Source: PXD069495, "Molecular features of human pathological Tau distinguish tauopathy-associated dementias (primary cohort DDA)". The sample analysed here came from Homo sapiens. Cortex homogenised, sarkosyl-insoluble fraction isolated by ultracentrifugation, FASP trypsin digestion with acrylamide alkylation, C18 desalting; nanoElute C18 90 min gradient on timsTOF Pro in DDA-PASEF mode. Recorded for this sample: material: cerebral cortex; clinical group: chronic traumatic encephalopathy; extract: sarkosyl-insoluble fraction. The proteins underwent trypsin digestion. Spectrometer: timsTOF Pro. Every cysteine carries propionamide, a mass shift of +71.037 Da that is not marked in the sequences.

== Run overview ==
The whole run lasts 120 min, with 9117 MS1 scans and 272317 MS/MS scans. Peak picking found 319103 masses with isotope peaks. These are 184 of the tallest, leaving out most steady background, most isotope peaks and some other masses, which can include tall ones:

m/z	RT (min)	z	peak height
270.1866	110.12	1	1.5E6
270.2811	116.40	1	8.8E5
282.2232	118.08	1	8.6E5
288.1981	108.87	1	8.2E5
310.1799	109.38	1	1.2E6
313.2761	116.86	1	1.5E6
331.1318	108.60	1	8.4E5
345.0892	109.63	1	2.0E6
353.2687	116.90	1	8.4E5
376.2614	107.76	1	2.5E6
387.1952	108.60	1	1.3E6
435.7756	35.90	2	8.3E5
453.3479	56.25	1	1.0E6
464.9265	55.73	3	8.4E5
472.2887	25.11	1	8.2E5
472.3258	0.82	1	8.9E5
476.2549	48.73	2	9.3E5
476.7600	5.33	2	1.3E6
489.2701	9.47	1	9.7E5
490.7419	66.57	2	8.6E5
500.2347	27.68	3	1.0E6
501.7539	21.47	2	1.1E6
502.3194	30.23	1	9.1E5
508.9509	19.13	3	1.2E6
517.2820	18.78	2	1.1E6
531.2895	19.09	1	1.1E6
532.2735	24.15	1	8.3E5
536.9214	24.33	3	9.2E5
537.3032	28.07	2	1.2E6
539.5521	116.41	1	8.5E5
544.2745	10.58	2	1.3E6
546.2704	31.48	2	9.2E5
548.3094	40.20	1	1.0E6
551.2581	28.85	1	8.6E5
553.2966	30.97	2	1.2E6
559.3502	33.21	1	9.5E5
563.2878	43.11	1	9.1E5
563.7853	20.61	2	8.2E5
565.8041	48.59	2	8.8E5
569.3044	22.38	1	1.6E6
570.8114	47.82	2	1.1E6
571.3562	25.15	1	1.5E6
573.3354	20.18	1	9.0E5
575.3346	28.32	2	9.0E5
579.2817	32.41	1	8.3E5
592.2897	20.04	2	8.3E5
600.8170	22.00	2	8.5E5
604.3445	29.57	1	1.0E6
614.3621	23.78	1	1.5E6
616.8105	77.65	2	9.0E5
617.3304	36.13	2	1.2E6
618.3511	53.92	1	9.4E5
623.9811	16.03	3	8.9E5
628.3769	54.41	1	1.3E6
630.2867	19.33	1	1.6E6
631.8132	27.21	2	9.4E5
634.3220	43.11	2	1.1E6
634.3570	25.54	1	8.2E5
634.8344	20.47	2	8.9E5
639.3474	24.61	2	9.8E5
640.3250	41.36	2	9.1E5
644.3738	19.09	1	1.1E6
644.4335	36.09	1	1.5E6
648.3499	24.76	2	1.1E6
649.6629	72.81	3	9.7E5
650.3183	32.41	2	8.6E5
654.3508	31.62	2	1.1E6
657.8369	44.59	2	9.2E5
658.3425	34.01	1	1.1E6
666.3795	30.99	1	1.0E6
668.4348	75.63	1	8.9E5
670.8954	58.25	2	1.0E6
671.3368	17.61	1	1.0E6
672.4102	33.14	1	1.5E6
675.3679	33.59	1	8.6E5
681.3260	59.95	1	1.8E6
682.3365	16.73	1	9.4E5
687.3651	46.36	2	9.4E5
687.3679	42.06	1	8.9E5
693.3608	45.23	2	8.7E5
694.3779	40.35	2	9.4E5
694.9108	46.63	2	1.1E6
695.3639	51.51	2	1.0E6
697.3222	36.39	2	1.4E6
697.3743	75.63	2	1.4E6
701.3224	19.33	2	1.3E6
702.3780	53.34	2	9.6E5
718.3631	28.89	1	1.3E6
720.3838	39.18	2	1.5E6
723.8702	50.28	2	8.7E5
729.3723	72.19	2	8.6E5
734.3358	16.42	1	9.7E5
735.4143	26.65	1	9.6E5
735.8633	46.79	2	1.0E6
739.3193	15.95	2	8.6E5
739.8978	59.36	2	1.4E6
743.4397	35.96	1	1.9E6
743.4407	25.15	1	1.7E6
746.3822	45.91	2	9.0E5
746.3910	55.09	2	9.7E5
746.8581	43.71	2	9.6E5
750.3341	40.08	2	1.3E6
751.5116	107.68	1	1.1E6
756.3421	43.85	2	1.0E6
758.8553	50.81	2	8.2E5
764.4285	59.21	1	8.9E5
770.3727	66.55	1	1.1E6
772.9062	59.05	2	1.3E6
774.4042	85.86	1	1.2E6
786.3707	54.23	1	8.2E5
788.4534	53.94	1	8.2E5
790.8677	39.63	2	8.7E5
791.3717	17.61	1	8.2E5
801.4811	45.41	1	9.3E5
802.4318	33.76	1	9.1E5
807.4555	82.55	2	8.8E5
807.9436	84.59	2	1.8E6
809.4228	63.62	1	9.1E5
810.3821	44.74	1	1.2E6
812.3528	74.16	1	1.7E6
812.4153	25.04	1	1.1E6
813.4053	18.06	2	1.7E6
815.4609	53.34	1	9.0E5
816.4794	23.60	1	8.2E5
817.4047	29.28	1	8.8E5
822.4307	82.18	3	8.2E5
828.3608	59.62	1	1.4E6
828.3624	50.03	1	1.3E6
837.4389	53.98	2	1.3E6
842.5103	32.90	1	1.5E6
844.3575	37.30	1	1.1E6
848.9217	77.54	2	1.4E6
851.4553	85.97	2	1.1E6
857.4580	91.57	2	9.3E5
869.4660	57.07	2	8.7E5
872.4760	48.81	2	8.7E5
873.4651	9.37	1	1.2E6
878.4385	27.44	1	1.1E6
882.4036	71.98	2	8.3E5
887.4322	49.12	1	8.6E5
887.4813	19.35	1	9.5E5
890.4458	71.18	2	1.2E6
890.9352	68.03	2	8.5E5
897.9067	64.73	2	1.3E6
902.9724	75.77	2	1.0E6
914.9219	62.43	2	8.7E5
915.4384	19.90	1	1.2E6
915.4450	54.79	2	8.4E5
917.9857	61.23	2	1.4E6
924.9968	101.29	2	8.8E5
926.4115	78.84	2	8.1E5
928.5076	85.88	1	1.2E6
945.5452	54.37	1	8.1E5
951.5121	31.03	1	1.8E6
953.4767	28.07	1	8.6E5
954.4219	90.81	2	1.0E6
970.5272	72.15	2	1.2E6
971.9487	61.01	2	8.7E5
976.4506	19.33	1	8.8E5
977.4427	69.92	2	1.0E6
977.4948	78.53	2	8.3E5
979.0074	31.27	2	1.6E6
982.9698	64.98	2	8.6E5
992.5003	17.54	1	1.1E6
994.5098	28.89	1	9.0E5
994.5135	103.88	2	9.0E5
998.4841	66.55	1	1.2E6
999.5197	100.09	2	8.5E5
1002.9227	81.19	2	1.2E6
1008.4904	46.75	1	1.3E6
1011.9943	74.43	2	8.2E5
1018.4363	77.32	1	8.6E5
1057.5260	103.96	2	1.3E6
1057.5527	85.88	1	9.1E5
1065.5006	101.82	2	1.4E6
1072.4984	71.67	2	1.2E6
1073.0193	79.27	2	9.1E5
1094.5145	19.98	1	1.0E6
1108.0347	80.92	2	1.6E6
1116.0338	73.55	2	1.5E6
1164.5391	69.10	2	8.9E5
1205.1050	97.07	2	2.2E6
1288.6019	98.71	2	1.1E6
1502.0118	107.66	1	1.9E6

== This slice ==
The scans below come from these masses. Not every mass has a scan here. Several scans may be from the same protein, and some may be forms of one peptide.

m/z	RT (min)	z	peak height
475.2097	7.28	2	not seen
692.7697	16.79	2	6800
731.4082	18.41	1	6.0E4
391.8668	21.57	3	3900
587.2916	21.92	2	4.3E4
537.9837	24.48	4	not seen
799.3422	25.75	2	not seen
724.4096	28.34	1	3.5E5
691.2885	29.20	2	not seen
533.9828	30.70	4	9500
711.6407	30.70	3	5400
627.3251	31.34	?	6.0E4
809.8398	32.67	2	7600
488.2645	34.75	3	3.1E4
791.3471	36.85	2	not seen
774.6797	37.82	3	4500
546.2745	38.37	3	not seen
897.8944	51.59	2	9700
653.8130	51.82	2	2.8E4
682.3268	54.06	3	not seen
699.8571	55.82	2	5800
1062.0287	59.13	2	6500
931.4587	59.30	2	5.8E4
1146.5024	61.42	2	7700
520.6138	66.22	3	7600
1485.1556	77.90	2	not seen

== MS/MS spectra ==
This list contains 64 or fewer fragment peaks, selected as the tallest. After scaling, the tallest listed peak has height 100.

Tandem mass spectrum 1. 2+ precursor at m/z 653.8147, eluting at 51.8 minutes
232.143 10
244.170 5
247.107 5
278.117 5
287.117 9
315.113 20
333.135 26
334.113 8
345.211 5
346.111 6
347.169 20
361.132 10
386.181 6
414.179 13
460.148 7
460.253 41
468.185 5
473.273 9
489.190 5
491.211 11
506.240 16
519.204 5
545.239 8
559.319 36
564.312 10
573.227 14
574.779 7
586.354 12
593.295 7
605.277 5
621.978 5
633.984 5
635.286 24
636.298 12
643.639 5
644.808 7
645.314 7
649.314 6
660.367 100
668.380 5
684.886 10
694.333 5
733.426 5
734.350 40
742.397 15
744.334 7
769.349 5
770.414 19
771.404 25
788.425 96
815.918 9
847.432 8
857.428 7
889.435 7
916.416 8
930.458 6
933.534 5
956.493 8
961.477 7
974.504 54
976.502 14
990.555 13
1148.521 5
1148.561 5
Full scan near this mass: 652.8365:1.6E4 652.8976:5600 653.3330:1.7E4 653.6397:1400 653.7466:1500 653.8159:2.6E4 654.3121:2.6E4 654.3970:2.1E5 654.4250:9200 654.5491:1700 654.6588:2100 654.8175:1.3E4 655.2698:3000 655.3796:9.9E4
Peaks accounted for:
232.143 y_2+
315.113 b_3-H2O+
347.169 y_3+
361.132 int(CW)
460.253 y_4+
489.190 int(CWQ)
491.211 a_4+
519.204 b_4+
559.319 y_5+
574.779 y_9++
644.808 p-H2O++
645.314 p-H2O++ isotope
660.367 y_6+
770.414 y_7-H2O+
771.404 y_7-NH3+
788.425 y_7+
956.493 y_8-H2O+
974.504 y_8+
1148.561 y_9+
Peptide call: GTCWQTVIDGR
ID confidence: near certain

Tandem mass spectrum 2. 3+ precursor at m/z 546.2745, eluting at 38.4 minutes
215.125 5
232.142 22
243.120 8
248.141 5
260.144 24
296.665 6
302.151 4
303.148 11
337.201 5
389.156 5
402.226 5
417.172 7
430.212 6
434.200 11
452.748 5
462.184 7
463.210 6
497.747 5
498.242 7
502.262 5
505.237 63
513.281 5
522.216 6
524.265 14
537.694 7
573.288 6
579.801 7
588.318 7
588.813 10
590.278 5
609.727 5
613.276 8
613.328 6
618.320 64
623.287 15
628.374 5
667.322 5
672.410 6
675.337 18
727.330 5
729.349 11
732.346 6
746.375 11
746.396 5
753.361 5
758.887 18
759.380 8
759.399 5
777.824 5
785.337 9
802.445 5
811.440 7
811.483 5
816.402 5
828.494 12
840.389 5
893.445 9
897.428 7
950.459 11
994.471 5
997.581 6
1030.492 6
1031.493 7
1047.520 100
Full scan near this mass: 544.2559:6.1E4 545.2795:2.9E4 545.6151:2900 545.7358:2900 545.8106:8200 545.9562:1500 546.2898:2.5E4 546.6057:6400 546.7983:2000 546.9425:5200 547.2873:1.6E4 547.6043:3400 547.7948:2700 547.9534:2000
Peaks accounted for:
232.142 y_2+
260.144 a_2+
302.151 int(PGF)
303.148 int(CK)
417.172 y_4-NH3+
434.200 y_4+
462.184 b_3+
505.237 y_5+
513.281 int(ICKP)
524.265 y_10++
579.801 y_11-NH3++
588.318 y_11++
590.278 b_4+
618.320 y_6+
675.337 y_12++
727.330 b_6-NH3+
729.349 y_7-NH3+
746.375 y_7+
893.445 y_8+
950.459 y_9+
1030.492 y_10-NH3+
1031.493 y_10-NH3+ isotope
1047.520 y_10+
Peptide call: CICKPGFQLASDGR
ID confidence: near certain

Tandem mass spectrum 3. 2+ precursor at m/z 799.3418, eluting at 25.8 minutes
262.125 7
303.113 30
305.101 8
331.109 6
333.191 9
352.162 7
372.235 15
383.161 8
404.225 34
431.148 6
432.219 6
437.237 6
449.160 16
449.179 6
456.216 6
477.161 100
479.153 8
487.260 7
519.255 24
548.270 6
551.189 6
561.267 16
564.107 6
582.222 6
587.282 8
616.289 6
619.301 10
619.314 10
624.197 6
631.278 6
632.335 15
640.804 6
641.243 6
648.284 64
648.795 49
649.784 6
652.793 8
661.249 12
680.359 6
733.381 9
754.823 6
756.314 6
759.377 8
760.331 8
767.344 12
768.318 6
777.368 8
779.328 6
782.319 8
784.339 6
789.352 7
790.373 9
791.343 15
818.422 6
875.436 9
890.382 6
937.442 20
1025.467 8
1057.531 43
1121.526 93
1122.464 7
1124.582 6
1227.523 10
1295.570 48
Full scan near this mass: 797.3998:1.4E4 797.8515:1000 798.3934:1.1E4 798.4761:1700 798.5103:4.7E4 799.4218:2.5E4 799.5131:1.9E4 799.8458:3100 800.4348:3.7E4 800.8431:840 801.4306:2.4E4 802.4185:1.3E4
Peaks accounted for:
303.113 b_2+
333.191 y_3+
404.225 y_4+
449.160 a_3+
477.161 b_3+
519.255 y_5+
561.267 y_11++
616.289 y_12-CH4SO++
632.335 y_6+
648.284 y_12++
661.249 b_5+
733.381 y_7+
767.344 p-CH4SO++
937.442 y_9+
1057.531 y_11-CH4SO+
1121.526 y_11+
1295.570 y_12+
Peptide call: CQCPSGM(ox)TLDATGR
ID confidence: near certain

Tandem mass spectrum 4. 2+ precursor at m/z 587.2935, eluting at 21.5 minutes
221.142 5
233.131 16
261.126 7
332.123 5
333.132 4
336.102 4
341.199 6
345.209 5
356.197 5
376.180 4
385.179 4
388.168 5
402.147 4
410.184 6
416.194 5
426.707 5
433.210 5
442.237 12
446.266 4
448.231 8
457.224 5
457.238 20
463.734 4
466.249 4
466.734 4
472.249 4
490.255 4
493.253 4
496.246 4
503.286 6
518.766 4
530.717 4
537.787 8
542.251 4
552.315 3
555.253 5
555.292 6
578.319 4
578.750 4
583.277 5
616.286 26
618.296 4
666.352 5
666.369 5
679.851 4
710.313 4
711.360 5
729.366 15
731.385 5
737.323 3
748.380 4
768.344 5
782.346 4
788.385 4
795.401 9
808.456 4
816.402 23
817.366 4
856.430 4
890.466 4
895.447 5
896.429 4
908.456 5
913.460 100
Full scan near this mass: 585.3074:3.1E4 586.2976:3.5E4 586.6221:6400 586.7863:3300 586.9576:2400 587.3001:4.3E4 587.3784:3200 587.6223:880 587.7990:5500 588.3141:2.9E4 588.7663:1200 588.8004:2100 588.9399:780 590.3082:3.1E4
Peaks accounted for:
233.131 a_2+
261.126 b_2+
341.199 y_3+
442.237 y_4+
448.231 y_8-H2O++
457.238 y_8++
555.292 p-CH4SO++
616.286 y_5+
711.360 y_6-H2O+
729.366 y_6+
816.402 y_7+
895.447 y_8-H2O+
896.429 y_8-NH3+
913.460 y_8+
Peptide call: M(ox)IPSLCTHGK
ID confidence: near certain

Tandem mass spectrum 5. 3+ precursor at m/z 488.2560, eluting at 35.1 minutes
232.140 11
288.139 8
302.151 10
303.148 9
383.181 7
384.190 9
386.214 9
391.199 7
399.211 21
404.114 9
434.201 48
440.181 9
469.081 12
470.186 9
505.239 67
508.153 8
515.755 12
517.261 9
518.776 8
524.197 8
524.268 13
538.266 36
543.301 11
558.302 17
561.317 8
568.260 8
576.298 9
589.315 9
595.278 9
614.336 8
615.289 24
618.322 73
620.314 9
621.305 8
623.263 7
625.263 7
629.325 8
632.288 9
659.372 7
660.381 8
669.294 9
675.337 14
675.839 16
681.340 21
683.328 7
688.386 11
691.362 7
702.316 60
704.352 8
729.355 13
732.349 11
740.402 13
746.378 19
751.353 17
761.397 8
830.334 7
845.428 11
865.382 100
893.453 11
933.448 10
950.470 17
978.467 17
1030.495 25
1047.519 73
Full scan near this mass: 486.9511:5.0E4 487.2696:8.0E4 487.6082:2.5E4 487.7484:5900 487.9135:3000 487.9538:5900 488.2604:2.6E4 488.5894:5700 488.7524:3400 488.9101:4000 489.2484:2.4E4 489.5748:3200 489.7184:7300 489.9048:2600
Relative to scan 2, the neutral mass is about 174.06 Da lighter. Shared peaks include that scan's y_5+, y_6+, y_7+, y_8+, y_9+, y_10+, y_10++ and y_12++.
Peaks accounted for:
232.140 y_2+
288.139 b_2+
302.151 int(PGF)
303.148 int(CK)
399.211 b_3-NH3+
434.201 y_4+
505.239 y_5+
515.755 y_10-NH3++
524.268 y_10++
618.322 y_6+
675.337 y_12++
675.839 y_12++ isotope
729.355 y_7-NH3+
746.378 y_7+
845.428 b_7+
893.453 y_8+
933.448 y_9-NH3+
950.470 y_9+
1030.495 y_10-NH3+
1047.519 y_10+
Peptide call: ICKPGFQLASDGR
ID confidence: near certain

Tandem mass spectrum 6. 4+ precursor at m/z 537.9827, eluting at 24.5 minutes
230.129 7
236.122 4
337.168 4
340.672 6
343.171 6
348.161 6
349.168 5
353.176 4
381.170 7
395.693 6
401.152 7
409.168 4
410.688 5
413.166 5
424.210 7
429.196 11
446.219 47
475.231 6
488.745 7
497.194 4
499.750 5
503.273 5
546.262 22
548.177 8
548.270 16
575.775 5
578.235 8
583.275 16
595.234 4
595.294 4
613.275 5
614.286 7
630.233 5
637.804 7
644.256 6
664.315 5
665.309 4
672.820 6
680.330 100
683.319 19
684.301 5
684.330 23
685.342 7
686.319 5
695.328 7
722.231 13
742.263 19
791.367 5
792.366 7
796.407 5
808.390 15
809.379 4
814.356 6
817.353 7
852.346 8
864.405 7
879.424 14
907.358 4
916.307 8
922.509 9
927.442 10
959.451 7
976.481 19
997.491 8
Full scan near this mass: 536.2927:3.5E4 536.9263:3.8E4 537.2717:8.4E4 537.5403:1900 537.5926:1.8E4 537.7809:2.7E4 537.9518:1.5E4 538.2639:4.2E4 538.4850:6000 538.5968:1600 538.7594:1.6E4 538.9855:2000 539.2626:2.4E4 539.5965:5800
Peaks accounted for:
230.129 a_2+
340.672 y_5++
349.168 y_2+
381.170 int(WGH)
401.152 int(PCE)
409.168 int(HPC)
429.196 y_3-NH3+
446.219 y_3+
488.745 y_8++
575.775 y_9++
583.275 y_4+
680.330 y_5+
722.231 int(PCEM(ox)C)
791.367 y_6-NH3+
808.390 y_6+
852.346 b_7+
879.424 y_7+
959.451 y_8-NH3+
976.481 y_8+
Peptide call: AWGHPCEM(ox)CPAQPHPCR
ID confidence: near certain
Probably mixed in: HQAFEAELHANADR/3 at m/z 536.92, with y_5+ 546.262, b_5+ 613.275, y_6+ 683.319, y_7+ 796.407

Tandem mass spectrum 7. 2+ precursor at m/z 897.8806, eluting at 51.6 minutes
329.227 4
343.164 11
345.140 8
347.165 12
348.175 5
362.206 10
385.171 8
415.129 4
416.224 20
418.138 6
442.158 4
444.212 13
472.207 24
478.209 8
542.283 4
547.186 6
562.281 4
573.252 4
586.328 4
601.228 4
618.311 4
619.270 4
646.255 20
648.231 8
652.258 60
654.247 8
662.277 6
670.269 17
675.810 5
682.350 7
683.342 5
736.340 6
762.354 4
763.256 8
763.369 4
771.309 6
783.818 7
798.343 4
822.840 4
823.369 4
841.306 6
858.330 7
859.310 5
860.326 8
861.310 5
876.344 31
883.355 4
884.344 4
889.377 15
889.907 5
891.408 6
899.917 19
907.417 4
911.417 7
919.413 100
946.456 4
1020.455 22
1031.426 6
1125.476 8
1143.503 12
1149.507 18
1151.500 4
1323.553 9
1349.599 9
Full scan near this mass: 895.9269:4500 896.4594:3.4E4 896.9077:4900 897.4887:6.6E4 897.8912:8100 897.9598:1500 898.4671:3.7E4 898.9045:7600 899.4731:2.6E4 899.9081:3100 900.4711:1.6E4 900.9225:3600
Peaks accounted for:
343.164 b_3+
347.165 y_3+
385.171 int(ETPG)
418.138 int(NEC)
444.212 a_4+
472.207 b_4+
478.209 y_4+
547.186 int(NECE)
573.252 int(PGICM)
646.255 b_5+
652.258 y_5+
662.277 y_11++
783.818 y_13++
858.330 b_7-H2O+
859.310 b_7-NH3+
876.344 b_7+
889.377 p-NH3++
919.413 y_8+
1020.455 y_9+
1125.476 b_10-H2O+
1143.503 b_10+
1149.507 y_10+
1323.553 y_11+
Peptide call: DINECETPGICMN(deam)GR
ID confidence: very likely

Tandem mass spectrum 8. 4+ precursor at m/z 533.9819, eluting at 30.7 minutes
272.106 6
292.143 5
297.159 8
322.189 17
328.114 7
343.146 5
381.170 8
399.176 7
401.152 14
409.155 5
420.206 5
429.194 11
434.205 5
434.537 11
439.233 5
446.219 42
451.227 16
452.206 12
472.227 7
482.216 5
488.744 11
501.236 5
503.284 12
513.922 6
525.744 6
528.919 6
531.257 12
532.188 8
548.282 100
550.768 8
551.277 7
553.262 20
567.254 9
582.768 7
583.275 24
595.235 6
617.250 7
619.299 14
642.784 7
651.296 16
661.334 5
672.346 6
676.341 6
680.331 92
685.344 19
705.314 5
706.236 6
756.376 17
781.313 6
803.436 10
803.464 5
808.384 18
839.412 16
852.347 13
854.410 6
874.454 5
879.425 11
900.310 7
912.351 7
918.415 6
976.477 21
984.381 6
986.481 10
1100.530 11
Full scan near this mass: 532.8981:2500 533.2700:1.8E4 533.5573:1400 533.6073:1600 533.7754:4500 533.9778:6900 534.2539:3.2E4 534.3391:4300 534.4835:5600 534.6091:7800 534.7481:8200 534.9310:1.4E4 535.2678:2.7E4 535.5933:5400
Against scan 6, the neutral mass is about 16.00 Da lighter. Shared peaks include that scan's b_7+, y_3+, y_4+, y_5+, y_6+, y_7+, y_8+ and y_8++.
Peaks accounted for:
292.143 y_4++
343.146 int(CPA)
381.170 int(WGH)
401.152 int(PCE)
429.194 y_3-NH3+
446.219 y_3+
452.206 b_4+
488.744 y_8++
532.188 int(PCEM)
567.254 y_9-NH3++
583.275 y_4+
680.331 y_5+
706.236 int(PCEMC)
808.384 y_6+
852.347 b_7+
879.425 y_7+
976.477 y_8+
Peptide call: AWGHPCEMCPAQPHPCR
ID confidence: near certain
Probably mixed in: TSIHNFM(ox)AHPEFR/3 at m/z 534.92, with y_2+ 322.189, b_4+ 439.233, y_3+ 451.227, y_4+ 548.282, y_5+ 685.344, y_6+ 756.376, b_8+ 918.415

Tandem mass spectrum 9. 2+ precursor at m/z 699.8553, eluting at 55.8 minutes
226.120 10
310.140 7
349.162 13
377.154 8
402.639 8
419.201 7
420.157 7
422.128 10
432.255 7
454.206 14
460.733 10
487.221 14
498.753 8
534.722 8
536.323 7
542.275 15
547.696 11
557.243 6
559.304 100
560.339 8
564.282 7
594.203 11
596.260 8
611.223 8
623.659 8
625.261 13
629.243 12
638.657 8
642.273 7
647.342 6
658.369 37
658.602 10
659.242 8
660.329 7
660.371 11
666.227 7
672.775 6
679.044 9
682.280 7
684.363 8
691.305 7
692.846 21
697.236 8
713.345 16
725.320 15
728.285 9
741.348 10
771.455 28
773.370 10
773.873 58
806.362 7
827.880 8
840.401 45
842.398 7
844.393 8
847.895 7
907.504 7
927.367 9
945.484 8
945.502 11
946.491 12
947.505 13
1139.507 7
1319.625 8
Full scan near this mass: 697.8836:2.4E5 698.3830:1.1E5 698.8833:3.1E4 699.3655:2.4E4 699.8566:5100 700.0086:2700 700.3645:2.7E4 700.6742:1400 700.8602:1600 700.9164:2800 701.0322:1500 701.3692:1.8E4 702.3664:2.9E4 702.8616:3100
Peaks accounted for:
349.162 y_2+
454.206 b_5+
542.275 y_4-NH3+
559.304 y_4+
611.223 b_6-NH3+
658.369 y_5+
713.345 a_7+
741.348 b_7+
771.455 y_6+
840.401 b_8+
945.502 y_7+
Peptide call: PGGNQCIVPICR
ID confidence: very likely

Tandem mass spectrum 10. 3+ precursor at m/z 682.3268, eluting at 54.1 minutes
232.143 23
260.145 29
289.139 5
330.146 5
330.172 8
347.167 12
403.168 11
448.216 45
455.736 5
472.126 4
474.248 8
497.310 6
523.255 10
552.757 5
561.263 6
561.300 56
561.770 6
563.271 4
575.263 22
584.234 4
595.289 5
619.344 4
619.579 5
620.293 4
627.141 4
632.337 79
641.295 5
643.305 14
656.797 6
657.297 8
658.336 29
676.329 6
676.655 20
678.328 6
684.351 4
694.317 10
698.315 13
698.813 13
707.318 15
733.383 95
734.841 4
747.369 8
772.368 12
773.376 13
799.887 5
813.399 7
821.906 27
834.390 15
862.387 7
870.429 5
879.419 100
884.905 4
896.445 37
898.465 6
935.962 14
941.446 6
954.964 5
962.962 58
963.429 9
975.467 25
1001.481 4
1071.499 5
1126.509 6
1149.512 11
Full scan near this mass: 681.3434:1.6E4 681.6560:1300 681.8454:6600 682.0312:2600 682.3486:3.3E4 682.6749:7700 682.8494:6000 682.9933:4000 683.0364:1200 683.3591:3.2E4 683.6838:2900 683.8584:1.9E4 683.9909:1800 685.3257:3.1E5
Peaks accounted for:
232.143 y_2+
260.145 a_2+
330.146 y_3-NH3+
347.167 y_3+
403.168 b_3+
448.216 y_4+
474.248 int(RPGY)
561.300 y_5+
575.263 b_9++
632.337 y_6+
656.797 b_10++
657.297 b_10++ isotope
658.336 b_5+
676.329 p-H2O+++
676.655 p-NH3+++
694.317 y_12++
698.315 b_11-H2O++
698.813 b_11-NH3++
707.318 b_11++
733.383 y_7+
772.368 y_13++
813.399 y_14-NH3++
821.906 y_14++
879.419 y_15++
896.445 y_8+
935.962 y_16++
975.467 b_8+
1149.512 b_9+
Peptide call: CIDVRPGYCYTALTN(deam)GR
ID confidence: near certain

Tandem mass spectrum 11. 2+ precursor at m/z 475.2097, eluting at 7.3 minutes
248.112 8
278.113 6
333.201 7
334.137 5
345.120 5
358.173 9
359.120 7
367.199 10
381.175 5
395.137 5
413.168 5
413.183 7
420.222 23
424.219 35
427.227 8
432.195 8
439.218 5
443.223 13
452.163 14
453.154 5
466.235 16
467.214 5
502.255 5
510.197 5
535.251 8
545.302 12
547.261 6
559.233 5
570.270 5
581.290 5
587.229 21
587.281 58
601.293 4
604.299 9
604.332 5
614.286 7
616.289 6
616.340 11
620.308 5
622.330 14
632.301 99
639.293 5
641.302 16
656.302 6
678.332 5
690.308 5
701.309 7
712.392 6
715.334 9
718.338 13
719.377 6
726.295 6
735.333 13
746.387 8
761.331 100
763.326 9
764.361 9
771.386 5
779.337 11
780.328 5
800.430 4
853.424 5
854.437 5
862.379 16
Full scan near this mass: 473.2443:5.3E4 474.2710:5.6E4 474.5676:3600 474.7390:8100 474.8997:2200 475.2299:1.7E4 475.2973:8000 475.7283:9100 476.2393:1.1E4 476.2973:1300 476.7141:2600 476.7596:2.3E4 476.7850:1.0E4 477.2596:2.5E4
Peaks accounted for:
278.113 int(YGG)
345.120 b_3-H2O+
367.199 y_3+
381.175 y_6++
395.137 int(CYG)
424.219 y_4+
452.163 int(CYGG)
587.281 y_5+
761.331 y_6+
862.379 y_7+
Peptide call: STCYGGYK
ID confidence: near certain

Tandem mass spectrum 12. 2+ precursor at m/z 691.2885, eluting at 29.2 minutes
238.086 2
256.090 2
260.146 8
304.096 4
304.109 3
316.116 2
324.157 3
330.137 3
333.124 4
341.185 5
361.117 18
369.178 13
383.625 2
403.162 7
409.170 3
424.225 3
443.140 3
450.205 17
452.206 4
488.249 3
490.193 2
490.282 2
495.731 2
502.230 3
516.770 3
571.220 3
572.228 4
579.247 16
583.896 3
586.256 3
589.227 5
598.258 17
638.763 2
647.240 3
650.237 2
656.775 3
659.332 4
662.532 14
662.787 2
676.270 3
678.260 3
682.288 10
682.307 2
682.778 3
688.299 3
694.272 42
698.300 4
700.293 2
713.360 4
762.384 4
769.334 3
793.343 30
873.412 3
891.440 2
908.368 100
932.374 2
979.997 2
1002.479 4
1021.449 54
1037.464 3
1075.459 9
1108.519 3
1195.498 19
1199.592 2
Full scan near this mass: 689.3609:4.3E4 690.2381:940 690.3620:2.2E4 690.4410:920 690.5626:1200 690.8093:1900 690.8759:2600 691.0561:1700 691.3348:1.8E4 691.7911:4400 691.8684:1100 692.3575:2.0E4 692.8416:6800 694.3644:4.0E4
Peaks accounted for:
304.096 int(EC)
333.124 a_3+
361.117 b_3+
403.162 int(CID)
450.205 y_3+
502.230 y_8-H2O++
571.220 b_5-H2O+
579.247 y_4+
589.227 b_5+
598.258 y_9++
676.270 y_5-H2O+
682.288 p-H2O++
682.778 p-NH3++
688.299 b_6+
694.272 y_5+
793.343 y_6+
908.368 y_7+
932.374 b_8+
1021.449 y_8+
1195.498 y_9+
Peptide call: GECIDVDECEK
ID confidence: near certain

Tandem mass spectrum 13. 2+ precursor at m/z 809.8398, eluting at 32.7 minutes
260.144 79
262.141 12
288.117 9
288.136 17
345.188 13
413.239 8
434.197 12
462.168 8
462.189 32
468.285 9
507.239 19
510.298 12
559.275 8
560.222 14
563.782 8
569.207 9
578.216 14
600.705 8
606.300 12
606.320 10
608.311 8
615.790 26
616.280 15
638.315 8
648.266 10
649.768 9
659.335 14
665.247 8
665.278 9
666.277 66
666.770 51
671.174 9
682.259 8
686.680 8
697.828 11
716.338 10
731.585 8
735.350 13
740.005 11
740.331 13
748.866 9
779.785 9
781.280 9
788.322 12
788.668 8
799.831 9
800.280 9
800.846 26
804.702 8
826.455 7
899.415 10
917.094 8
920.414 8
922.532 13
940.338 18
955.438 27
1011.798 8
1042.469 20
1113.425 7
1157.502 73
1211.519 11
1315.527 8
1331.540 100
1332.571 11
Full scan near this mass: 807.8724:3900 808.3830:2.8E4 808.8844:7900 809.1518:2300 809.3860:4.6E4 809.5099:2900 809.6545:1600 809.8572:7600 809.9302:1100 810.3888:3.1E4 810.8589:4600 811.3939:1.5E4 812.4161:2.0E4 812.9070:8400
Peaks accounted for:
260.144 a_2+
288.136 b_2+
434.197 a_3+
462.189 b_3+
507.239 y_5+
606.300 y_6+
666.277 y_12++
735.350 y_7+
800.846 p-H2O++
955.438 y_9+
1042.469 y_10+
1157.502 y_11+
1331.540 y_12+
Peptide call: CICN(deam)SGYEVDSTGK
ID confidence: near certain

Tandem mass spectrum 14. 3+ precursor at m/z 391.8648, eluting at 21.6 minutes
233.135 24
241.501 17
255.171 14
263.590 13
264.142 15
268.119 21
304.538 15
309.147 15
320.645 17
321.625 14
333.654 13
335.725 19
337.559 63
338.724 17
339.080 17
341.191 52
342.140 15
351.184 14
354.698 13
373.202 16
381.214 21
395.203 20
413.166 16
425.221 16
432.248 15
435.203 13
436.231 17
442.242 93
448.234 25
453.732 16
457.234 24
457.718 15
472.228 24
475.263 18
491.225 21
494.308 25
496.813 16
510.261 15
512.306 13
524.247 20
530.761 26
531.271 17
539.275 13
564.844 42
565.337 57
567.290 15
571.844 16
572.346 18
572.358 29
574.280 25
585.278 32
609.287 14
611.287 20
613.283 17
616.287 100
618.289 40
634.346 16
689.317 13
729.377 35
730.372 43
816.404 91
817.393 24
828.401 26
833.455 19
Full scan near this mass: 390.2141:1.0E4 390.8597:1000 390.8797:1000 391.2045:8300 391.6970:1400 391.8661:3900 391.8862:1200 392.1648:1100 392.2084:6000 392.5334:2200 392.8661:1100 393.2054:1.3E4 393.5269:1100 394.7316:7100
Same neutral mass as scan 4, in a different charge state and at about the same time. Recurring here: scan 4's y_3+, y_4+, y_5+, y_6+, y_7+ and y_8++.
Peaks accounted for:
233.135 a_2+
341.191 y_3+
381.214 b_4-CH4SO+
425.221 y_4-NH3+
442.242 y_4+
448.234 y_8-H2O++
457.234 y_8++
616.287 y_5+
729.377 y_6+
816.404 y_7+
Peptide call: M(ox)IPSLCTHGK
ID confidence: near certain

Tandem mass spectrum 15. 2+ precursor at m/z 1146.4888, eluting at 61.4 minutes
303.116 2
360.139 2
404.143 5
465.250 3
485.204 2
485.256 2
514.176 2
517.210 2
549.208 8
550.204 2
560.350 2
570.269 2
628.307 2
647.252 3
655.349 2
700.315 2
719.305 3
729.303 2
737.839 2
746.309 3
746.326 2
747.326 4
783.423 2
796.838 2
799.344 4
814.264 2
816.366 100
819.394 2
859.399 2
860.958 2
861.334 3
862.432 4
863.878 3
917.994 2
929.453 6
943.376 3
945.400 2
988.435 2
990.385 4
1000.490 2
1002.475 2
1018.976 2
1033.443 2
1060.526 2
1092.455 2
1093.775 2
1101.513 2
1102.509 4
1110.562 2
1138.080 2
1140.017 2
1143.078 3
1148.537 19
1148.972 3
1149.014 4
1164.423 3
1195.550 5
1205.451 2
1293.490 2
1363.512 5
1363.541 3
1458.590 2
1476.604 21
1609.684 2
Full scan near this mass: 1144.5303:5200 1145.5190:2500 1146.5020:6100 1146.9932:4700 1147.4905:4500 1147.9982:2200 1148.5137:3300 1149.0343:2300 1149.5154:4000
Peaks accounted for:
517.210 int(CQDV)
549.208 y_5+
570.269 int(PGLCQ)
647.252 b_6+
719.305 y_7+
746.309 b_7+
799.344 y_8-NH3+
816.366 y_8+
861.334 b_8+
929.453 y_9+
990.385 b_9+
1000.490 y_10+
1164.423 b_10+
1363.512 b_12+
1458.590 b_13-H2O+
1476.604 b_13+
Peptide call: TGACQDVDECQAIPGLCQGGN
ID confidence: very likely
Other possibilities: TGACQDVDECQAIPGICQGGN (long shot)
The I/L forms fit the peaks equally well.

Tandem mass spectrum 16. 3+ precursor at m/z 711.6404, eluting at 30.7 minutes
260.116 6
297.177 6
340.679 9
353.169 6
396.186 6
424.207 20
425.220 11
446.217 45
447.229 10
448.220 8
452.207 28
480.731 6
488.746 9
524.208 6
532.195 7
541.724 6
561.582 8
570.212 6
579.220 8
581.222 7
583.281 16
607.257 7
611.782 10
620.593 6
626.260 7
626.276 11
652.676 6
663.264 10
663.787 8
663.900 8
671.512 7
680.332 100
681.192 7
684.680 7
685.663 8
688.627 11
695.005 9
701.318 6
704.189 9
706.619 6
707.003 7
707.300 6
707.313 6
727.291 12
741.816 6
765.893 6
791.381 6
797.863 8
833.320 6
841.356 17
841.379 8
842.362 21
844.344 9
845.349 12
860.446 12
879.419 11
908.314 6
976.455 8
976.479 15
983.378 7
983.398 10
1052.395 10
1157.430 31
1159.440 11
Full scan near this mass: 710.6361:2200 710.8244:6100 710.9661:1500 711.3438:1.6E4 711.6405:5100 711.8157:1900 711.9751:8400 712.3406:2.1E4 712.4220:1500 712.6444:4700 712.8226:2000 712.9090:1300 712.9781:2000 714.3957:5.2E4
The same neutral mass as scan 8, at another charge and at about the same time. Recurring here: scan 8's b_4+, y_3+, y_4+, y_5+, y_7+, y_8+ and y_8++.
Peaks accounted for:
396.186 y_6-NH3++
424.207 a_4+
446.217 y_3+
452.207 b_4+
488.746 y_8++
570.212 b_9-H2O++
579.220 b_9++
583.281 y_4+
663.264 b_11++
680.332 y_5+
727.291 b_12++
841.356 y_13++
844.344 b_14++
879.419 y_7+
976.479 y_8+
983.378 b_8+
1157.430 b_9+
Peptide call: AWGHPCEMCPAQPHPCR
ID confidence: near certain

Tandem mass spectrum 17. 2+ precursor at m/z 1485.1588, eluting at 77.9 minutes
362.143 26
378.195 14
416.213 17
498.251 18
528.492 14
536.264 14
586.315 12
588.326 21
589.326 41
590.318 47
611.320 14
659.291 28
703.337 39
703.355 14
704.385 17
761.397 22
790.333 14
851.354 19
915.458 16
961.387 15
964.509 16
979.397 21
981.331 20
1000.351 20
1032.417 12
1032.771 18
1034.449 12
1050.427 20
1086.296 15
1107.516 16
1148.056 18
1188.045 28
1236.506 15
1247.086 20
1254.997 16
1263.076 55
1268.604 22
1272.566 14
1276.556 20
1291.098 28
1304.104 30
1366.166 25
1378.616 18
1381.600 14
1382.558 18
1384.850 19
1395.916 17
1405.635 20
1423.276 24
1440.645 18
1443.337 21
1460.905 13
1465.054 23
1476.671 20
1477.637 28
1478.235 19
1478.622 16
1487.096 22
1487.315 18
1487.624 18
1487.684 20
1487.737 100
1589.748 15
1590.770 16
Peaks accounted for:
362.143 a_3+
588.326 y_5+
703.337 y_6+
851.354 b_7+
961.387 b_9-H2O+
979.397 b_9+
1032.417 b_10-H2O+
1050.427 b_10+
1107.516 y_20-H2O++
1236.506 b_11+
1476.671 p-NH3++
1477.637 b_14+
1589.748 y_13+
Peptide call: SQCCSSLGAAWGSPCTLCQVDPICGK
ID confidence: very likely

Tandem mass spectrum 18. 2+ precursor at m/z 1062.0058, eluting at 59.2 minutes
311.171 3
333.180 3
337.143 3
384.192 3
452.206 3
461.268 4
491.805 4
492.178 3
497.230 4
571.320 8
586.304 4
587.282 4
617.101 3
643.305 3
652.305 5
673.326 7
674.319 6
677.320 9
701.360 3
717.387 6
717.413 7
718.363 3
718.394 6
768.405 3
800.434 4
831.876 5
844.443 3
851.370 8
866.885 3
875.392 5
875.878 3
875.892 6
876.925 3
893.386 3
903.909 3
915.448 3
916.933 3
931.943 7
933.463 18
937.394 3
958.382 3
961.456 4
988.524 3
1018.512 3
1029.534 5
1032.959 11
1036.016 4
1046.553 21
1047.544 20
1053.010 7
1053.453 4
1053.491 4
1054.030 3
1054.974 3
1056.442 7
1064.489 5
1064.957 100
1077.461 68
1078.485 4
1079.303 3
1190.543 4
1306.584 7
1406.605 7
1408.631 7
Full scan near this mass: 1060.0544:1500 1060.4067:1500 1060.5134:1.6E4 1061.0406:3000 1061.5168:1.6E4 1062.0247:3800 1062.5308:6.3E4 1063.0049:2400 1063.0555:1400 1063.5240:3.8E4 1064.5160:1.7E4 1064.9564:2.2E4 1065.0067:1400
Peaks accounted for:
461.268 b_4+
571.320 b_5-H2O+
677.320 y_6+
717.387 b_6+
800.434 b_7-H2O+
831.876 y_14++
851.370 y_7+
866.885 y_15-NH3++
875.392 y_15++
875.892 y_15++ isotope
915.448 b_8-H2O+
931.943 y_16++
933.463 b_8+
1029.534 b_9-NH3+
1046.553 b_9+
1053.010 p-H2O++
1053.491 p-NH3++
1077.461 y_9+
1190.543 y_10+
1406.605 y_12+
Peptide call: FLLSQQTDLPECEQSSAR
ID confidence: very likely

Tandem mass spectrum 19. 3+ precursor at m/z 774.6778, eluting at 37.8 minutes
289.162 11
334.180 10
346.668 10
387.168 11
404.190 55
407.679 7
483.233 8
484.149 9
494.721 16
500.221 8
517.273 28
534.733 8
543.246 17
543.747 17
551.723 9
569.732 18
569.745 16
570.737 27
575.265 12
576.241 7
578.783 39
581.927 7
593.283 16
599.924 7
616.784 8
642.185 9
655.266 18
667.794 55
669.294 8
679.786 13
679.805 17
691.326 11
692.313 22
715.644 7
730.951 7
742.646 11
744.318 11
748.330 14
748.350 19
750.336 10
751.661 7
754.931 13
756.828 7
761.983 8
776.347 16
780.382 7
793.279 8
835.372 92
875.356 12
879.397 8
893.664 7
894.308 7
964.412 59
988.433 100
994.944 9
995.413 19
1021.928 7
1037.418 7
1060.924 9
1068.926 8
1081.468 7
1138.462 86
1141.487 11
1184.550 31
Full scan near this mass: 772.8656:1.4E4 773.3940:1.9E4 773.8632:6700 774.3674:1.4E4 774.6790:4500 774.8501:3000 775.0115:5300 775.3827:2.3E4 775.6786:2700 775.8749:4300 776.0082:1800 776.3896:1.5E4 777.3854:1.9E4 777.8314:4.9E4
Peaks accounted for:
289.162 y_3+
334.180 b_3+
387.168 y_4-NH3+
404.190 y_4+
494.721 b_9++
500.221 int(PVCE)
517.273 y_5+
534.733 b_10-NH3++
543.246 b_10++
543.747 b_10++ isotope
569.732 y_10++
667.794 y_12++
679.805 b_12++
691.326 y_6+
744.318 b_13++
748.350 y_7+
835.372 y_8+
964.412 y_9+
988.433 b_9+
1037.418 b_19-NH3++
1138.462 y_10+
1184.550 b_11+
Peptide call: GYIGTHCGQPVCESGCLN(deam)GGR
ID confidence: near certain

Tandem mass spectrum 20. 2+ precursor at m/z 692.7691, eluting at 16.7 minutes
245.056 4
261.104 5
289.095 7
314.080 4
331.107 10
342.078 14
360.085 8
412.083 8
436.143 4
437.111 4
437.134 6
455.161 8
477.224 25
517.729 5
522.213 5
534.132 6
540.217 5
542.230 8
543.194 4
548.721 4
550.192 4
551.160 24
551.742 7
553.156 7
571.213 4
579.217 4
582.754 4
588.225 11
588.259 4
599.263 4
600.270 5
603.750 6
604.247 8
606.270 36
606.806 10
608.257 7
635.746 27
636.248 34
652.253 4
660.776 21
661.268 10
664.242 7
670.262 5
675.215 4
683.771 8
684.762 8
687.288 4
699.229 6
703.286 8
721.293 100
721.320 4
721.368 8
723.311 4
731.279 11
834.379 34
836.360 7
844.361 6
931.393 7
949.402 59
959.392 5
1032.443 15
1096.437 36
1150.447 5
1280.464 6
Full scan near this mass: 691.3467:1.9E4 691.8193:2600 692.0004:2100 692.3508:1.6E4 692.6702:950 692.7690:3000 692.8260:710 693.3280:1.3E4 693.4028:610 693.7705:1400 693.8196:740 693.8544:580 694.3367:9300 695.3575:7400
Peaks accounted for:
261.104 a_2+
289.095 b_2+
477.224 y_3+
534.132 b_4-NH3+
540.217 y_8-NH3++
548.721 y_8++
551.160 b_4+
588.259 y_4-H2O+
603.750 y_9-CH4SO++
604.247 y_9-CH4SO++ isotope
606.270 y_4+
635.746 y_9++
636.248 a_5+
664.242 b_5+
683.771 p-H2O++
703.286 y_5-H2O+
721.293 y_5+
834.379 y_6+
931.393 y_7-H2O+
949.402 y_7+
1032.443 y_8-CH4SO+
1096.437 y_8+
Peptide call: NCM(ox)DIDECQR
ID confidence: near certain

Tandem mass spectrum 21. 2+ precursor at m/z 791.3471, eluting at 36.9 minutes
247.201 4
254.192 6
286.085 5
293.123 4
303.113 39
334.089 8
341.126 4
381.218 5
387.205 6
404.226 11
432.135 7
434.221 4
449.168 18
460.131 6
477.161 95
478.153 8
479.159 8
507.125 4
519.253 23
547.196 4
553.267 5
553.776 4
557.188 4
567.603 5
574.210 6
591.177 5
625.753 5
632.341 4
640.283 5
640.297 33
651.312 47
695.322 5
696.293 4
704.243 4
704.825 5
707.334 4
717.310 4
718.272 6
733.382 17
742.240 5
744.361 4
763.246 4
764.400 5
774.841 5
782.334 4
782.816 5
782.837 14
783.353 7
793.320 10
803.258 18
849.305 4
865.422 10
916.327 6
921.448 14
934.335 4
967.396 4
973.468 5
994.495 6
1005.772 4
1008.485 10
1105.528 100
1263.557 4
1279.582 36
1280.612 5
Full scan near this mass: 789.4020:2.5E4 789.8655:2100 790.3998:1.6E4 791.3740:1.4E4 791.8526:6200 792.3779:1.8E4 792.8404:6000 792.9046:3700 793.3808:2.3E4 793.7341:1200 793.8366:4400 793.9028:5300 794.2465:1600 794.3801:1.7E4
Compared with scan 3, this peptide measures about 15.99 Da lighter. Shared peaks include that scan's b_2+, b_3+, y_4+, y_5+, y_6+ and y_7+. Moved by the same mass, divided by the ion's charge: that scan's y_9+ to 921.448, y_11+ to 1105.528, y_11++ to 553.267, y_12+ to 1279.582, y_12++ to 640.297.
Peaks accounted for:
286.085 b_2-NH3+
303.113 b_2+
387.205 y_4-NH3+
404.226 y_4+
449.168 a_3+
460.131 b_3-NH3+
477.161 b_3+
519.253 y_5+
553.267 y_11++
557.188 b_4-NH3+
574.210 b_4+
632.341 y_6+
640.297 y_12++
695.322 y_13-H2O++
718.272 b_6+
733.382 y_7+
782.334 p-H2O++
782.837 p-NH3++
849.305 b_7+
921.448 y_9+
1008.485 y_10+
1105.528 y_11+
1279.582 y_12+
Peptide call: CQCPSGMTLDATGR
ID confidence: near certain

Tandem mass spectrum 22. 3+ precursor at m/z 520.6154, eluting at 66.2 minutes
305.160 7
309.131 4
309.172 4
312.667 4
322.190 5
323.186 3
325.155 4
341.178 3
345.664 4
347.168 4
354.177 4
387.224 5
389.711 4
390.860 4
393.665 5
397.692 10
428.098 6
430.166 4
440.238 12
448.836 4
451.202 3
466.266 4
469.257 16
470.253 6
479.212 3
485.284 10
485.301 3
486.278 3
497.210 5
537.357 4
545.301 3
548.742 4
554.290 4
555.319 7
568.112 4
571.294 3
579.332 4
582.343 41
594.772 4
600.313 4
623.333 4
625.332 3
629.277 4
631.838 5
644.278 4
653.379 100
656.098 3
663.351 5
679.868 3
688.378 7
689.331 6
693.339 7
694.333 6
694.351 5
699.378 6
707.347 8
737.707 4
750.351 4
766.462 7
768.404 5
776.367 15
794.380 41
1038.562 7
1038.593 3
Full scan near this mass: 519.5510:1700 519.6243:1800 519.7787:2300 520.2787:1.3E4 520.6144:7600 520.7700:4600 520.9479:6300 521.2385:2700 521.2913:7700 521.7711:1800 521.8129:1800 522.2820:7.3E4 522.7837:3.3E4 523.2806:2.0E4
Peaks accounted for:
305.160 y_2-NH3+
309.131 int(HGN)
322.190 y_2+
347.168 b_7++
397.692 b_8++
469.257 y_3+
582.343 y_4+
623.333 y_11-NH3++
631.838 y_11++
653.379 y_5+
679.868 y_12-NH3++
688.378 y_12++
693.339 b_7+
766.462 y_6+
776.367 b_8-H2O+
794.380 b_8+
1038.562 y_9+
Peptide call: SPISHGNTIALFFR
ID confidence: near certain

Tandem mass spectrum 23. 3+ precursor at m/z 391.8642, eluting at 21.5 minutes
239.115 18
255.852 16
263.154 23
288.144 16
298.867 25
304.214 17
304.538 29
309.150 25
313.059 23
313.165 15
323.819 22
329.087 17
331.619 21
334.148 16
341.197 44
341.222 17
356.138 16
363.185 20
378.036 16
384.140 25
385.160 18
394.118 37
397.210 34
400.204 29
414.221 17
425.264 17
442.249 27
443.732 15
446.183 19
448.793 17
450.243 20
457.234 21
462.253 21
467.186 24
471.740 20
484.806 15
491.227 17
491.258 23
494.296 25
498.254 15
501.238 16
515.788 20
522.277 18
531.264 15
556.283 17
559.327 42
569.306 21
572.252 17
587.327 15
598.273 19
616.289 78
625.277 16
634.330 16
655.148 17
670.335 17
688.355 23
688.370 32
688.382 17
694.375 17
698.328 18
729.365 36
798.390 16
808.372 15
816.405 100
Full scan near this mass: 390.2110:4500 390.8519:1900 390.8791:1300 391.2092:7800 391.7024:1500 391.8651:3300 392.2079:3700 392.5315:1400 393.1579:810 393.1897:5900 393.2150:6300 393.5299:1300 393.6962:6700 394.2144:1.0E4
Same neutral mass as scan 4, in a different charge state and at about the same time. Recurring here: scan 4's y_3+, y_5+, y_6+, y_7+ and y_8++.
Peaks accounted for:
341.197 y_3+
442.249 y_4+
457.234 y_8++
494.296 b_5-CH4SO+
598.273 y_5-H2O+
616.289 y_5+
729.365 y_6+
798.390 y_7-H2O+
816.405 y_7+
Peptide call: M(ox)IPSLCTHGK
ID confidence: near certain

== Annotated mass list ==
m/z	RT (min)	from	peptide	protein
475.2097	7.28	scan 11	STCYGGYK	FBN1
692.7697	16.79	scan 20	NCM(ox)DIDECQR	FBN1
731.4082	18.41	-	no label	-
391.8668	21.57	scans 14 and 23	M(ox)IPSLCTHGK	FBN1
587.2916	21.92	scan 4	M(ox)IPSLCTHGK	FBN1
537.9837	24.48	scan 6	AWGHPCEM(ox)CPAQPHPCR	FBN1
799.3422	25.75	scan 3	CQCPSGM(ox)TLDATGR	FBN1
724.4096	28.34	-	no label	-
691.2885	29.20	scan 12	GECIDVDECEK	FBN1
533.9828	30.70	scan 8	AWGHPCEMCPAQPHPCR	FBN1
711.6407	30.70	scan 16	AWGHPCEMCPAQPHPCR	FBN1
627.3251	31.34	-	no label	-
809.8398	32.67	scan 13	CICN(deam)SGYEVDSTGK	FBN1
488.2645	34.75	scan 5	ICKPGFQLASDGR	FBN1
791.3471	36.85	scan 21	CQCPSGMTLDATGR	FBN1
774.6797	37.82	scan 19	GYIGTHCGQPVCESGCLN(deam)GGR	FBN1
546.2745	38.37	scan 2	CICKPGFQLASDGR	FBN1
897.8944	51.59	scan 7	DINECETPGICMN(deam)GR	FBN1
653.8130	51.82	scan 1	GTCWQTVIDGR	FBN1
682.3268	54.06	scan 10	CIDVRPGYCYTALTN(deam)GR	FBN1
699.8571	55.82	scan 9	PGGNQCIVPICR	FBN1 (or a close relative)
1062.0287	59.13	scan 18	FLLSQQTDLPECEQSSAR	TCF25
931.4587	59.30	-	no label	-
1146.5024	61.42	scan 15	TGACQDVDECQAIPGLCQGGN	FBN1 (or a close relative)
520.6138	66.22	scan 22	SPISHGNTIALFFR	TCF25
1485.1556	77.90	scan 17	SQCCSSLGAAWGSPCTLCQVDPICGK	FBN1

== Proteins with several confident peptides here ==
- Scans 1, 2, 3, 4, 5, 6, 7, 8, 9, 10, 11, 12, 13, 14, 15, 16, 17, 19, 20, 21 and 23: 16 peptides of Fibrillin-1 (FBN1, P35555). These scans cover residues 75-86, 139-159, 216-232, 241-261, 328-344, 486-496, 596-609, 613-627, 659-666, 748-761, 851-861, 873-898, 935-948, 1034-1043 and 1110-1119 of its 2871 residues. 2 of the peptides could also come from a close relative.
- Scans 18 and 22: 2 peptides of Ribosome quality control complex subunit TCF25 (TCF25, Q9BQ70). These scans cover residues 427-444 and 602-615 of its 676 residues.